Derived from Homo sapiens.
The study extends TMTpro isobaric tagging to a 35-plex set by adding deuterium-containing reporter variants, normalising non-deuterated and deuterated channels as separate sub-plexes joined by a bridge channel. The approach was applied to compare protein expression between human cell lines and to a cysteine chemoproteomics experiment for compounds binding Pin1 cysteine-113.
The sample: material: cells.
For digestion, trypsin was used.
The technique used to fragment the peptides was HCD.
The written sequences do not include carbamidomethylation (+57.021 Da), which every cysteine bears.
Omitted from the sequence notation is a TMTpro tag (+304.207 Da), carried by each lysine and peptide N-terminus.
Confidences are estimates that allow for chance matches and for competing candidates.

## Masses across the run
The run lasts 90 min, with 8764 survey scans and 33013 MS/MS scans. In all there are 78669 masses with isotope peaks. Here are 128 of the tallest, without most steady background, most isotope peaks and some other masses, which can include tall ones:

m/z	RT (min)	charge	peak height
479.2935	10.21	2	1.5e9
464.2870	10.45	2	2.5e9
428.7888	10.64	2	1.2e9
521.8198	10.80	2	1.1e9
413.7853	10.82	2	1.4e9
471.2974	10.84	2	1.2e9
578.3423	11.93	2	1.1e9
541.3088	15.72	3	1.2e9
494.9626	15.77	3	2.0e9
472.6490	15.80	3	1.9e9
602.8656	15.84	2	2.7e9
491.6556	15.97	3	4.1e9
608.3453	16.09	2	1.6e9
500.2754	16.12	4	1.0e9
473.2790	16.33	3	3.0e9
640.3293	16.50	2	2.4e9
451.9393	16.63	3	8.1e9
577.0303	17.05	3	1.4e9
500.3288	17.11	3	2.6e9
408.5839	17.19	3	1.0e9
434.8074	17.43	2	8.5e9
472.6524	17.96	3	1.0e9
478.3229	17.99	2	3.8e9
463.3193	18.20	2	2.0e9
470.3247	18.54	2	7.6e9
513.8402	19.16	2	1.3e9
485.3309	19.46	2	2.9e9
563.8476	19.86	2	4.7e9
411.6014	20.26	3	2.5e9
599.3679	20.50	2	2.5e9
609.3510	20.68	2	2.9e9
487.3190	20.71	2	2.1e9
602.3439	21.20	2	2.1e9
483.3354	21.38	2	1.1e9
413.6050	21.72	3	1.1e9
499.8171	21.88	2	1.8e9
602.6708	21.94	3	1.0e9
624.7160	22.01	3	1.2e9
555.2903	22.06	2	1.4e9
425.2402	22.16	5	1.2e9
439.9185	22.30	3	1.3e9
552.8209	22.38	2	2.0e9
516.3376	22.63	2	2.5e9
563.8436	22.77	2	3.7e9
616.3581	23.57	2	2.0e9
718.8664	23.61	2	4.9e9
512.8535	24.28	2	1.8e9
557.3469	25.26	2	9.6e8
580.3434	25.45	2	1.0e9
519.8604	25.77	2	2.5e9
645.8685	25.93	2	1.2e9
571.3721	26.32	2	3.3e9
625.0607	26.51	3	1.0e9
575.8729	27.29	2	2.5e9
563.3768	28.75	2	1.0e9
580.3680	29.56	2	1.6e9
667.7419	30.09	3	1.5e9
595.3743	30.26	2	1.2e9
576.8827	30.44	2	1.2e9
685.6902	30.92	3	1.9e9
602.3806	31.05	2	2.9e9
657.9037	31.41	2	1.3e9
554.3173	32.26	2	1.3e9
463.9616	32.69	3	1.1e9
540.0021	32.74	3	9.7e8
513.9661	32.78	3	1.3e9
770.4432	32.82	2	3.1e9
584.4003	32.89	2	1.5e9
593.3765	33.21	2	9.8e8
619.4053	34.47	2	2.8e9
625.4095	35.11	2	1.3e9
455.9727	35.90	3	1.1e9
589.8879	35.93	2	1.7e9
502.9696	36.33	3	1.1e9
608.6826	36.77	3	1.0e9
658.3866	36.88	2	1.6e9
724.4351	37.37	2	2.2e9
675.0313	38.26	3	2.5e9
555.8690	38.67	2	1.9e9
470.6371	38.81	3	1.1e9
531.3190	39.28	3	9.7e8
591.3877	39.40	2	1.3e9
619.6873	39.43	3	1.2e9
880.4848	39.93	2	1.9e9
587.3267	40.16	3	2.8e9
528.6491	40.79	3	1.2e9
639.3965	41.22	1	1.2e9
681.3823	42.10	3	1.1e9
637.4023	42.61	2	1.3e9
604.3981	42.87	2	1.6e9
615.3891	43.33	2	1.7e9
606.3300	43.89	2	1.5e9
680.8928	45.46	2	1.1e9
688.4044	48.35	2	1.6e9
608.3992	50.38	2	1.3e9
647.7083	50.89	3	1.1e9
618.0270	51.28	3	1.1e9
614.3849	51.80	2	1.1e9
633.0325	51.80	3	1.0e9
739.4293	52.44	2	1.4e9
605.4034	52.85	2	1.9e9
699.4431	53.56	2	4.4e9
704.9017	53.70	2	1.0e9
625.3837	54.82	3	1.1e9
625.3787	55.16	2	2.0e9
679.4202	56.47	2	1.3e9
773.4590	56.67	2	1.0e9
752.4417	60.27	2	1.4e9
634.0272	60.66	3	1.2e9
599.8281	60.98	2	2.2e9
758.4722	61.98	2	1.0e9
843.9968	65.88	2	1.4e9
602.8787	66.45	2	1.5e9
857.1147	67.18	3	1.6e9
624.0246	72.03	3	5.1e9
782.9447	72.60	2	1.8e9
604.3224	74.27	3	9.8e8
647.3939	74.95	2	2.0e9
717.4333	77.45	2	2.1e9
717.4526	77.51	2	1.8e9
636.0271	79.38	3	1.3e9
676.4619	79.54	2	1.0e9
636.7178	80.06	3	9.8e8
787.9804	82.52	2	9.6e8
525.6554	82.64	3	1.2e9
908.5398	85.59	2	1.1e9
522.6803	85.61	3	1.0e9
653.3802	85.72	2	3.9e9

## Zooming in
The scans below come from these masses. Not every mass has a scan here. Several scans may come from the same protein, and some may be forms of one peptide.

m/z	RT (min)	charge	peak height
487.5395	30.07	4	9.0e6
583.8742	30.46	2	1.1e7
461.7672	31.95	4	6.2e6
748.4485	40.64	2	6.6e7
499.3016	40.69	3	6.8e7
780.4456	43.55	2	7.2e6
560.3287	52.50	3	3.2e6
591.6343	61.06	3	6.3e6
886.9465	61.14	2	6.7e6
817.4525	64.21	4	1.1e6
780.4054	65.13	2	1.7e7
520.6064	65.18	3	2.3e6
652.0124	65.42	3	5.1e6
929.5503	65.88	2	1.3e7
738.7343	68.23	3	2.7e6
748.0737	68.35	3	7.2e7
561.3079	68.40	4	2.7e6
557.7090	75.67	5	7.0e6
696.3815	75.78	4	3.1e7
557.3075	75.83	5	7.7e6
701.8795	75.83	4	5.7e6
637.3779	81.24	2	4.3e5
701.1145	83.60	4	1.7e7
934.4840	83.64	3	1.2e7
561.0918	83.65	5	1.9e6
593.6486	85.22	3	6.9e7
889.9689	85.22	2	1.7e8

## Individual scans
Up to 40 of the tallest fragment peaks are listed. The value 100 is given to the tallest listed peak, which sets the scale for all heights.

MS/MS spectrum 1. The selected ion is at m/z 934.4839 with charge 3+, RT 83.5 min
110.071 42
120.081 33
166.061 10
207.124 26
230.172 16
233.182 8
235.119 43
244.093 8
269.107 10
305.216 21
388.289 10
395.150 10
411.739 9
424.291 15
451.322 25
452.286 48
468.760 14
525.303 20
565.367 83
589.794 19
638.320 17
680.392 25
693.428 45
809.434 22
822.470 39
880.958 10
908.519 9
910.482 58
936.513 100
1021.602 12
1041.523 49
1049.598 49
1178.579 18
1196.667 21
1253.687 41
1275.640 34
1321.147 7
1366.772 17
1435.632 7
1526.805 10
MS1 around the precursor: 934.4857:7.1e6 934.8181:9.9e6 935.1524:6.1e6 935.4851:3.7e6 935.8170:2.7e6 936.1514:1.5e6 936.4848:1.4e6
Fragment matches:
immonium H: 110.071
immonium F: 120.081
int(PH-CO): 207.124
int(PH): 235.119
int(EN): 244.093
int(HM): 269.107
cleaved tag: 305.216
int(CPH): 395.150
a1: 424.291
y1: 451.322
b1: 452.286
b2: 565.367
y7++: 589.794
y8++: 638.320
y3: 680.392
b3: 693.428
y4: 809.434
b4: 822.470
b12++: 880.958
a5: 908.519
y5: 910.482
b5: 936.513
a6: 1021.602
y6: 1041.523
b6: 1049.598
y7: 1178.579
b7: 1196.667
b8: 1253.687
y8: 1275.640
b9: 1366.772
b10: 1526.805
Sequences that fit:
1. FIQENIFGICPHMTEDNK (0.99)

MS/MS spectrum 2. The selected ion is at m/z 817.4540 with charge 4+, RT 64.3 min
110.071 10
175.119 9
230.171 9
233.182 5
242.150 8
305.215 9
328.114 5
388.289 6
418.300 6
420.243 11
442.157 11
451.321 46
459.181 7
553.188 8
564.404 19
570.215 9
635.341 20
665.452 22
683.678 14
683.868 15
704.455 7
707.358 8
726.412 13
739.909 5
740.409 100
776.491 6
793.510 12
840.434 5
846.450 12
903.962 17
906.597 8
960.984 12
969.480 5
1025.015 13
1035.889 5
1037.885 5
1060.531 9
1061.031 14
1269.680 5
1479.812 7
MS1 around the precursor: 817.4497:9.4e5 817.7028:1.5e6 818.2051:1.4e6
Fragment matches:
int(IQ): 242.150
cleaved tag: 305.215
int(PDD): 328.114
b1: 420.243
int(PDDN): 442.157
y1: 451.321
y2: 564.404
int(PDDNQ): 570.215
b9++: 635.341
y3: 665.452
b10++: 683.868
b11++: 740.409
y4-NH3: 776.491
y4: 793.510
b13++: 846.450
b14++: 903.962
y5: 906.597
b15++: 960.984
b16++: 1025.015
b17++: 1060.531
b17++ iso1: 1061.031
b9: 1269.680
b11: 1479.812
Sequences that fit:
1. DVRPAPAEEPLPDDNQAIQLQTLK (0.99)

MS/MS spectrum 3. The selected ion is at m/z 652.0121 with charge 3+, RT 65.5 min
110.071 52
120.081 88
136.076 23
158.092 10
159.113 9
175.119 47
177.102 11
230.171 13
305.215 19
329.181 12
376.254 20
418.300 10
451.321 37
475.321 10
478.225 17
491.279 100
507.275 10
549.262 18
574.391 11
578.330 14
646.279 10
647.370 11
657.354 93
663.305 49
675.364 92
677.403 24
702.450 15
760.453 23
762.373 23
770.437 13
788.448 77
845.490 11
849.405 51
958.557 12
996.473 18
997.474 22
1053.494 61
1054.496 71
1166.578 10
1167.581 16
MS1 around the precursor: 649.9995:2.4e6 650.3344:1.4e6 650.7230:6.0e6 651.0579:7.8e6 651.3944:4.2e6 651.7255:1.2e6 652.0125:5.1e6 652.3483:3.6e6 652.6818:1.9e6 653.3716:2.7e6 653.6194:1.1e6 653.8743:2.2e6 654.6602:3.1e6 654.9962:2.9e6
Fragment matches:
immonium F: 120.081
y1-NH3: 158.092
y1: 175.119
cleaved tag: 305.215
b1: 376.254
y4: 478.225
b2: 491.279
y5: 549.262
y6-NH3: 646.279
a4: 647.370
b4-H2O: 657.354
y6: 663.305
b4: 675.364
a5: 760.453
y7: 762.373
b5-H2O: 770.437
b5: 788.448
y8: 849.405
b7: 958.557
y9: 996.473
y9 iso1: 997.474
y10: 1053.494
y10 iso1: 1054.496
y11: 1166.578
Sequences that fit:
1. ADPSLLGFSVNASSER (0.99)

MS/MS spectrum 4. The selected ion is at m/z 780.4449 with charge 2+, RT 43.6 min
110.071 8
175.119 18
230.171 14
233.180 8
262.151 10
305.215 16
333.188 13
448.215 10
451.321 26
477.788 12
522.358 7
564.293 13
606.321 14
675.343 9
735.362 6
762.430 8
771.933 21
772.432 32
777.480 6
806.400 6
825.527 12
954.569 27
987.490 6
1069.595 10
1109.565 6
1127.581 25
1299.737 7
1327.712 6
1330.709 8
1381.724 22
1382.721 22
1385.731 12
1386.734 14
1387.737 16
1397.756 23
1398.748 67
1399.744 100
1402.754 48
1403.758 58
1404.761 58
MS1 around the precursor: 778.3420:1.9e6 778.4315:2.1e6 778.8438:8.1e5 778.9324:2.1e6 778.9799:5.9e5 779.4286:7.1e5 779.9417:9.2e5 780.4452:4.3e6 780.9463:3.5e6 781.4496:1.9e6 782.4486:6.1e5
Fragment matches:
cleaved tag: 305.215
y1: 451.321
y5++: 477.788
b2: 606.321
b3: 735.362
precursor-NH3++: 771.933
precursor-NH3++ iso1: 772.432
b4: 806.400
y4: 825.527
y5: 954.569
y6: 1069.595
b6: 1109.565
Sequences that fit:
1. WDEAFRK (0.99)

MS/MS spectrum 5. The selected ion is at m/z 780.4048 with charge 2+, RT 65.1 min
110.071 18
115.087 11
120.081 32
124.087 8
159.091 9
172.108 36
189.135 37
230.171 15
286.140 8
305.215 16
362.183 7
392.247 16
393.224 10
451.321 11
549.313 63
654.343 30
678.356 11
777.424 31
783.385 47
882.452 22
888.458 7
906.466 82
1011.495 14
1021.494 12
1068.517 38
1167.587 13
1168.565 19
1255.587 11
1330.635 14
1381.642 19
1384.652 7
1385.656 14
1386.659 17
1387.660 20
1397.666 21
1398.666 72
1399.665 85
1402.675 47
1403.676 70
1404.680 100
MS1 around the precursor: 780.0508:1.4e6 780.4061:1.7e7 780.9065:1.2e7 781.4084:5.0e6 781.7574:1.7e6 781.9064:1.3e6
Fragment matches:
immonium F: 120.081
y1-NH3: 172.108
y1: 189.135
int(VEG): 286.140
cleaved tag: 305.215
b1: 392.247
y3: 393.224
y5: 549.313
b3: 654.343
y6: 678.356
y7: 777.424
b4: 783.385
b5: 882.452
y8-H2O: 888.458
y8: 906.466
b6: 1011.495
y9: 1021.494
b7: 1068.517
b8: 1167.587
y10: 1168.565
Sequences that fit:
1. SFDEVEGVFGR(me) (0.90)

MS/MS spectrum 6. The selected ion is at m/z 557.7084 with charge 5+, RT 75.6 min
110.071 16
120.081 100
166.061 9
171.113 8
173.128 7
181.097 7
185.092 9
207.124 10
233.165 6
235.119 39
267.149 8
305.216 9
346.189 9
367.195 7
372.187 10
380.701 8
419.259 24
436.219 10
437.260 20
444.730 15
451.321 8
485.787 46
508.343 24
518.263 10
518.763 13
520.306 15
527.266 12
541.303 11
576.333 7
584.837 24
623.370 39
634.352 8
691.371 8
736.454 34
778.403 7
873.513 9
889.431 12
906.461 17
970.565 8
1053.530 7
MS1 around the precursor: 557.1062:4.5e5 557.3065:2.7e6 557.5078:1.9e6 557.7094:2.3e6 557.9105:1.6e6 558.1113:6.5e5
Fragment matches:
immonium H: 110.071
immonium F: 120.081
int(PH-CO): 207.124
int(PH): 235.119
cleaved tag: 305.216
b1: 419.259
y5++: 437.260
y1: 451.321
y6++: 485.787
y2: 508.343
b2: 520.306
y8++: 584.837
y3: 623.370
b3: 634.352
b4: 691.371
y4: 736.454
b5: 778.403
y5: 873.513
b6-NH3: 889.431
b6: 906.461
y6: 970.565
b7: 1053.530
Sequences that fit:
1. NTNGSQFFITTVPTPHLDGK as its M+2 isotope (0.99)

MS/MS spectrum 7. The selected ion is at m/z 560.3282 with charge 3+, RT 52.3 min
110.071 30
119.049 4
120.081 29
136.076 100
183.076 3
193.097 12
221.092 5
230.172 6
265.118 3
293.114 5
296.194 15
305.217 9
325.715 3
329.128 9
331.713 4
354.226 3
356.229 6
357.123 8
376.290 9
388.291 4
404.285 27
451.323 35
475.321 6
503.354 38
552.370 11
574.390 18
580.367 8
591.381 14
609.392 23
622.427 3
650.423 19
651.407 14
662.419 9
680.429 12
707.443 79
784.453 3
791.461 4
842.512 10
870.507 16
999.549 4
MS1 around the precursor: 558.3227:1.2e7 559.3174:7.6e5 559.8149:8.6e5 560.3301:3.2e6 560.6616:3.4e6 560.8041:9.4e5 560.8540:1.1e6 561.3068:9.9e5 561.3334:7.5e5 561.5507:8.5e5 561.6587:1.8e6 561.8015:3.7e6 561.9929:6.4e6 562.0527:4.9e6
Fragment matches:
immonium F: 120.081
immonium Y: 136.076
int(GY-CO): 193.097
int(GY): 221.092
int(YE-CO): 265.118
int(YE): 293.114
y3-H2O++: 296.194
cleaved tag: 305.217
y4-H2O++: 331.713
a1: 376.290
b1: 404.285
y1: 451.323
b2: 503.354
y2: 552.370
y3-H2O: 591.381
y3: 609.392
a3: 622.427
b3: 650.423
y4-H2O: 662.419
y4: 680.429
b4: 707.443
y5-H2O: 791.461
a5: 842.512
b5: 870.507
b6: 999.549
Sequences that fit:
1. VVFGYEAGTK (0.99)

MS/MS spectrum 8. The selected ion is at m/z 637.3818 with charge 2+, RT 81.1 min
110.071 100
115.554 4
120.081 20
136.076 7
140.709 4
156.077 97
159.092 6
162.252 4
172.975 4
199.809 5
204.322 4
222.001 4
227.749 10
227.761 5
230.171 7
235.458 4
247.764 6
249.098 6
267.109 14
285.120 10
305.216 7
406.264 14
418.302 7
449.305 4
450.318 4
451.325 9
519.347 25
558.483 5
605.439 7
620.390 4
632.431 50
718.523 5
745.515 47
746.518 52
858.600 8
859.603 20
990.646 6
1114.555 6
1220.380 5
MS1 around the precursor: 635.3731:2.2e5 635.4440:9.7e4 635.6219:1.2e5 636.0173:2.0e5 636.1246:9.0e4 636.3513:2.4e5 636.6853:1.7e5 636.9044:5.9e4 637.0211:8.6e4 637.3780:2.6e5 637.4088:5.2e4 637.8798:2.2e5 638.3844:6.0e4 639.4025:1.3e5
Fragment matches:
immonium H: 110.071
y1: 156.077
y2-H2O: 267.109
y2: 285.120
cleaved tag: 305.216
b1: 406.264
b2: 519.347
b3: 632.431
b4: 745.515
b5: 858.600
Sequences that fit:
1. TLLLIMEH (0.99)

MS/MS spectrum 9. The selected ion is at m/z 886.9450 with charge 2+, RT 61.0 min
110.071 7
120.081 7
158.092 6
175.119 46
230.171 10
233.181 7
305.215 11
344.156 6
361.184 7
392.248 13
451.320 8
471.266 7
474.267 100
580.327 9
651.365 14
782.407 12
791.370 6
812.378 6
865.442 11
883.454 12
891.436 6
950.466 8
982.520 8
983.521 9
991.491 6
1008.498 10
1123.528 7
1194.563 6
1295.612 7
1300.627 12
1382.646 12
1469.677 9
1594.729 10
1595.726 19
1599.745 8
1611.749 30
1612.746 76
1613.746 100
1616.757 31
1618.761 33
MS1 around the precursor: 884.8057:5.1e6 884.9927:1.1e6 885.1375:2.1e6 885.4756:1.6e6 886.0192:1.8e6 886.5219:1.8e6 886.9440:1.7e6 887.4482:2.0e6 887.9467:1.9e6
Fragment matches:
y1-NH3: 158.092
y1: 175.119
cleaved tag: 305.215
y3-NH3: 344.156
y3: 361.184
b1: 392.248
y4: 474.267
b3: 580.327
b4: 651.365
b5: 782.407
y7: 791.370
b6-H2O: 865.442
b6: 883.454
b7: 982.520
b7 iso1: 983.521
y9: 991.491
Sequences that fit:
1. SSTAMTVMADLGER (0.99)

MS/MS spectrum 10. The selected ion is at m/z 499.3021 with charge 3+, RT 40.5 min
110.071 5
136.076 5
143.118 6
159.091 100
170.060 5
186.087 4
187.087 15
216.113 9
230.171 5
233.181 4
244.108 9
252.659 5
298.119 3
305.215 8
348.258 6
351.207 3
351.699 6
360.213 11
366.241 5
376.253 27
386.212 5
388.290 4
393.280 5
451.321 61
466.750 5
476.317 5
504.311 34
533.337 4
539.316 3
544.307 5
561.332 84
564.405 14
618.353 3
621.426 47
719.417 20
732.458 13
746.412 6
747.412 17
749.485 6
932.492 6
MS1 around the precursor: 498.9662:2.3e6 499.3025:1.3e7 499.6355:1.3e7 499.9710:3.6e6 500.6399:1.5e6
Fragment matches:
immonium W: 159.091
int(QG): 186.087
int(GW-CO): 216.113
int(GW): 244.108
cleaved tag: 305.215
a1: 348.258
b1: 376.253
y1: 451.321
a2: 476.317
b2: 504.311
a3: 533.337
b3-NH3: 544.307
b3: 561.332
y2: 564.405
y3: 621.426
a4: 719.417
y4-NH3: 732.458
b4: 747.412
y4: 749.485
b6: 932.492
Sequences that fit:
1. AQGWQGLK (0.99)

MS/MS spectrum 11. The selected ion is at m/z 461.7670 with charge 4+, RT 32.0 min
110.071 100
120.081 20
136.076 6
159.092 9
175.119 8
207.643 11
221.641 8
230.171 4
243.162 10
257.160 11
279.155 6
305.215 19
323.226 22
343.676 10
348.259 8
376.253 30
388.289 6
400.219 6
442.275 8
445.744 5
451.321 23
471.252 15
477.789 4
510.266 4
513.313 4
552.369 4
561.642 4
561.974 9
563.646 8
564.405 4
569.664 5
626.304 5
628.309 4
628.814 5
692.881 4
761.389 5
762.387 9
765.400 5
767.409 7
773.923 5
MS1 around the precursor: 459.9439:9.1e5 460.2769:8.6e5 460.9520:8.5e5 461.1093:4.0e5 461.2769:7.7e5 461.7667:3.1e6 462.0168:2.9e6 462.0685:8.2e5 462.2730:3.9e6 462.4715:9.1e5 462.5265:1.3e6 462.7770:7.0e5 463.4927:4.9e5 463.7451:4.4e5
Fragment matches:
immonium F: 120.081
immonium W: 159.092
cleaved tag: 305.215
b4++: 445.744
y1: 451.321
y5++: 477.789
b5++: 510.266
Sequences that fit:
1. QRWDEAFRK (0.90)

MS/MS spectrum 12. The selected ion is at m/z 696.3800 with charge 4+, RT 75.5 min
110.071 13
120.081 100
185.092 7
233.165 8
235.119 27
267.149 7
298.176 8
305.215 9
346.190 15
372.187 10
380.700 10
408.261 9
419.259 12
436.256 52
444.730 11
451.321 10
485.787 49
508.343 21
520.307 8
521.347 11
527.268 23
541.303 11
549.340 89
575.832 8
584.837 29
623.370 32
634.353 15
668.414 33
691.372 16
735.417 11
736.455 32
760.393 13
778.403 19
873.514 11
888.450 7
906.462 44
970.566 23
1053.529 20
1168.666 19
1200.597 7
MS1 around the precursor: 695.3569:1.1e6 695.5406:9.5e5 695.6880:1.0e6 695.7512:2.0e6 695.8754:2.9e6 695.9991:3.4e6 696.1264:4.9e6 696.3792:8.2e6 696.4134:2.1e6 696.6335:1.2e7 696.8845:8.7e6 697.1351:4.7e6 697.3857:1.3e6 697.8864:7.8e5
Fragment matches:
immonium H: 110.071
immonium F: 120.081
int(PH): 235.119
int(TVP): 298.176
cleaved tag: 305.215
b1: 419.259
y1: 451.321
y6++: 485.787
y2: 508.343
b2: 520.307
y8-H2O++: 575.832
y8++: 584.837
y3: 623.370
b3: 634.353
b4: 691.372
y11++: 735.417
y4: 736.455
b5-H2O: 760.393
b5: 778.403
y5: 873.514
b6-H2O: 888.450
b6: 906.462
y6: 970.566
b7: 1053.529
y8: 1168.666
b8: 1200.597
Sequences that fit:
1. NTNGSQFFITTVPTPHLDGK (0.99)

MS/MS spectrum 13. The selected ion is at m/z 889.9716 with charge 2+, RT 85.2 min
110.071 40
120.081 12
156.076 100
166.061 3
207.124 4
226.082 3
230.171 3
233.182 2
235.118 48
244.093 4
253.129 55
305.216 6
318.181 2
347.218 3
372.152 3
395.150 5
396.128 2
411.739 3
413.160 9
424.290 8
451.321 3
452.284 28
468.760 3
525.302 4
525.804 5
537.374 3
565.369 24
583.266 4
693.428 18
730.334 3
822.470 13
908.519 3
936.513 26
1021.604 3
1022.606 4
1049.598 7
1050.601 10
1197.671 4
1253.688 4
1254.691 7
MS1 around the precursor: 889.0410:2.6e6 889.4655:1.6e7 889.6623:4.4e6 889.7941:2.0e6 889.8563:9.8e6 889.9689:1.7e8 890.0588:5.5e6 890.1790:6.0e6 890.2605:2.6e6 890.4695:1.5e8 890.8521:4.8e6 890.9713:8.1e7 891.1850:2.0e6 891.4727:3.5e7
Compared with scan 1, the neutral mass is about 1022.50 Da lighter. The peaks in common include scan 1's b1, b2, b3, b4, b5, b6 and b8. Moved by the same mass: scan 1's y7 to 156.076 (y1 here).
Fragment matches:
immonium H: 110.071
immonium F: 120.081
y1: 156.076
int(EN-H2O): 226.082
y2-H2O: 235.118
int(EN): 244.093
y2: 253.129
cleaved tag: 305.216
int(IFG): 318.181
int(QEN): 372.152
y3-H2O: 395.150
y3: 413.160
a1: 424.290
b1: 452.284
a2: 537.374
b2: 565.369
y5: 583.266
b3: 693.428
y6: 730.334
b4: 822.470
a5: 908.519
b5: 936.513
a6: 1021.604
a6 iso1: 1022.606
b6: 1049.598
b6 iso1: 1050.601
b8: 1253.688
Sequences that fit:
1. FIQENIFGICPH (0.90)

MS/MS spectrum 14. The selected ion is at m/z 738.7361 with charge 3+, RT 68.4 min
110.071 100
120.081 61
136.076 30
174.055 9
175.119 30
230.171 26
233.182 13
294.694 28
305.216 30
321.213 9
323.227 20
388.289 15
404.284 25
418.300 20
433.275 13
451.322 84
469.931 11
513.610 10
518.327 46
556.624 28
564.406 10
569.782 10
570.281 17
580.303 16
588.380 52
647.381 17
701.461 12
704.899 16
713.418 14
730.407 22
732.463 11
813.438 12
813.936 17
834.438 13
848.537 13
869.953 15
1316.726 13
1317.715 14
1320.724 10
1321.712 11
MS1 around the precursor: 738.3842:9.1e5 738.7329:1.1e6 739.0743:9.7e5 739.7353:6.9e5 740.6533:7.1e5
Fragment matches:
immonium H: 110.071
immonium F: 120.081
y2++: 294.694
cleaved tag: 305.216
b1: 404.284
y1: 451.322
b2: 518.327
y2: 588.380
y3: 701.461
b4: 730.407
y4: 848.537
y8-NH3: 1320.724
Sequences that fit:
1. VNPDM(ox)NFEVFIHK (0.99)

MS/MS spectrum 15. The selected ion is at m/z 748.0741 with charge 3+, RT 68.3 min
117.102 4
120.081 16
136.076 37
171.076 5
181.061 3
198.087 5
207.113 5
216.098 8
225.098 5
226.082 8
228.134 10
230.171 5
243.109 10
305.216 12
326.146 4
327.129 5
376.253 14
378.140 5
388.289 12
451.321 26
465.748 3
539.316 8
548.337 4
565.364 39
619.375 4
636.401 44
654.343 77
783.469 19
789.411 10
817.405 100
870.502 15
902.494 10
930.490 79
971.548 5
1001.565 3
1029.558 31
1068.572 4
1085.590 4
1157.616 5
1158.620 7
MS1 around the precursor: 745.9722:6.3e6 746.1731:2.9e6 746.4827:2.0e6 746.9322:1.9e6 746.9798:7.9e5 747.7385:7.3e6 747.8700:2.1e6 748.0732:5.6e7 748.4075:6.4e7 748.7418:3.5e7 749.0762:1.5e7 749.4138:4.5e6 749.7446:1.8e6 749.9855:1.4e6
Fragment matches:
immonium F: 120.081
immonium Y: 136.076
int(NT-H2O): 198.087
int(NT): 216.098
int(VQ): 228.134
int(QN): 243.109
cleaved tag: 305.216
b1: 376.253
y1: 451.321
b2: 539.316
y2-NH3: 548.337
y2: 565.364
y3-NH3: 619.375
y3: 636.401
b3: 654.343
y4: 783.469
a4: 789.411
b4: 817.405
y5: 870.502
a5: 902.494
b5: 930.490
y6: 971.548
a6: 1001.565
b6: 1029.558
y7-NH3: 1068.572
y7: 1085.590
b7: 1157.616
b7 iso1: 1158.620
Sequences that fit:
1. AYDYLVQNTSFANK (0.99)

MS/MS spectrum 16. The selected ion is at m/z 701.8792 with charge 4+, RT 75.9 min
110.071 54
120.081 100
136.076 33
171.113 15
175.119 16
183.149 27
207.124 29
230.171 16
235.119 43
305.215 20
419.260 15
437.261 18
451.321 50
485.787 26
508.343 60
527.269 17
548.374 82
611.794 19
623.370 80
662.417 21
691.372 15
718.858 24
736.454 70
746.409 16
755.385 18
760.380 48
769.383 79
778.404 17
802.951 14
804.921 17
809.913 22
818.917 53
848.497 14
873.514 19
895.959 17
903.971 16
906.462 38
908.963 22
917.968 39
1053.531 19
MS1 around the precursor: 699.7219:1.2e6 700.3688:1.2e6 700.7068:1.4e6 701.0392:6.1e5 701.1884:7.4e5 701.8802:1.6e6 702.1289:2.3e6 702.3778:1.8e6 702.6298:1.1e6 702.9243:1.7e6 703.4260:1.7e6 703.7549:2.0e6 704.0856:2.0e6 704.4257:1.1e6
Fragment matches: no ion series assigned
Sequences that fit: no peptide assigned

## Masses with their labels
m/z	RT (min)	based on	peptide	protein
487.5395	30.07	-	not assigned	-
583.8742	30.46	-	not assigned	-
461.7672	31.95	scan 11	QRWDEAFRK	APEX1
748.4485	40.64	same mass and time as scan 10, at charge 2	AQGWQGLK	PPID
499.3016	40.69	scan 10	AQGWQGLK	PPID
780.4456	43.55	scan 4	WDEAFRK	APEX1
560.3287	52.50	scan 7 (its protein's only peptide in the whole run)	VVFGYEAGTK	TMEM126B (rests on one peptide)
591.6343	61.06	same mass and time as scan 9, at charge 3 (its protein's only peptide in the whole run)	SSTAMTVMADLGER	AGPAT2 (rests on one peptide)
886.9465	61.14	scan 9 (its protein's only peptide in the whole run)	SSTAMTVMADLGER	AGPAT2 (rests on one peptide)
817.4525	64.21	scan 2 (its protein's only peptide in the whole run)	DVRPAPAEEPLPDDNQAIQLQTLK	RREB1 (rests on one peptide)
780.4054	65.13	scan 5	SFDEVEGVFGR(me)	GIGYF2
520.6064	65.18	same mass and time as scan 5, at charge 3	SFDEVEGVFGR(me)	GIGYF2
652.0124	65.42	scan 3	ADPSLLGFSVNASSER	GIGYF2
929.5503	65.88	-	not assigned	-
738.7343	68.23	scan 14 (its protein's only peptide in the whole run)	VNPDM(ox)NFEVFIHK	RRAGC (rests on one peptide)
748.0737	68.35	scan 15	AYDYLVQNTSFANK	TPP2
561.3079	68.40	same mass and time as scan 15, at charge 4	AYDYLVQNTSFANK	TPP2
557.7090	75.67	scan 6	NTNGSQFFITTVPTPHLDGK as its M+2 isotope	PPID
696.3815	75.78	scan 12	NTNGSQFFITTVPTPHLDGK	PPID
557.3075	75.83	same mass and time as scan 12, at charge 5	NTNGSQFFITTVPTPHLDGK	PPID
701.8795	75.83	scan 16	not assigned	-
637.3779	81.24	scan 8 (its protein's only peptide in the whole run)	TLLLIMEH	USP34 (rests on one peptide)
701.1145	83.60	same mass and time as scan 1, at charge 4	FIQENIFGICPHMTEDNK	PDIA3
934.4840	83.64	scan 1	FIQENIFGICPHMTEDNK	PDIA3
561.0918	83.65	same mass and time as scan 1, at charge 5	FIQENIFGICPHMTEDNK	PDIA3
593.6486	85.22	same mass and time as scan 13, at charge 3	FIQENIFGICPH	PDIA3
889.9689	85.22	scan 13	FIQENIFGICPH	PDIA3

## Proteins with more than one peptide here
- Scans 1 and 13: 2 peptides of Protein disulfide-isomerase A3 (PDIA3, P30101). These scans cover residues 235-252 of its 505 residues.
- Scans 3 and 5: 2 peptides of GRB10-interacting GYF protein 2 (GIGYF2, Q6Y7W6). These scans cover residues 139-149 and 1272-1287 of its 1299 residues.
- Scans 4 and 11: 2 peptides of DNA repair nuclease/redox regulator APEX1 (APEX1, P27695). These scans cover residues 186-194 of its 318 residues.
- Scans 6, 10 and 12: 2 peptides of Peptidyl-prolyl cis-trans isomerase D (PPID, Q08752). These scans cover residues 126-145 and 314-321 of its 370 residues.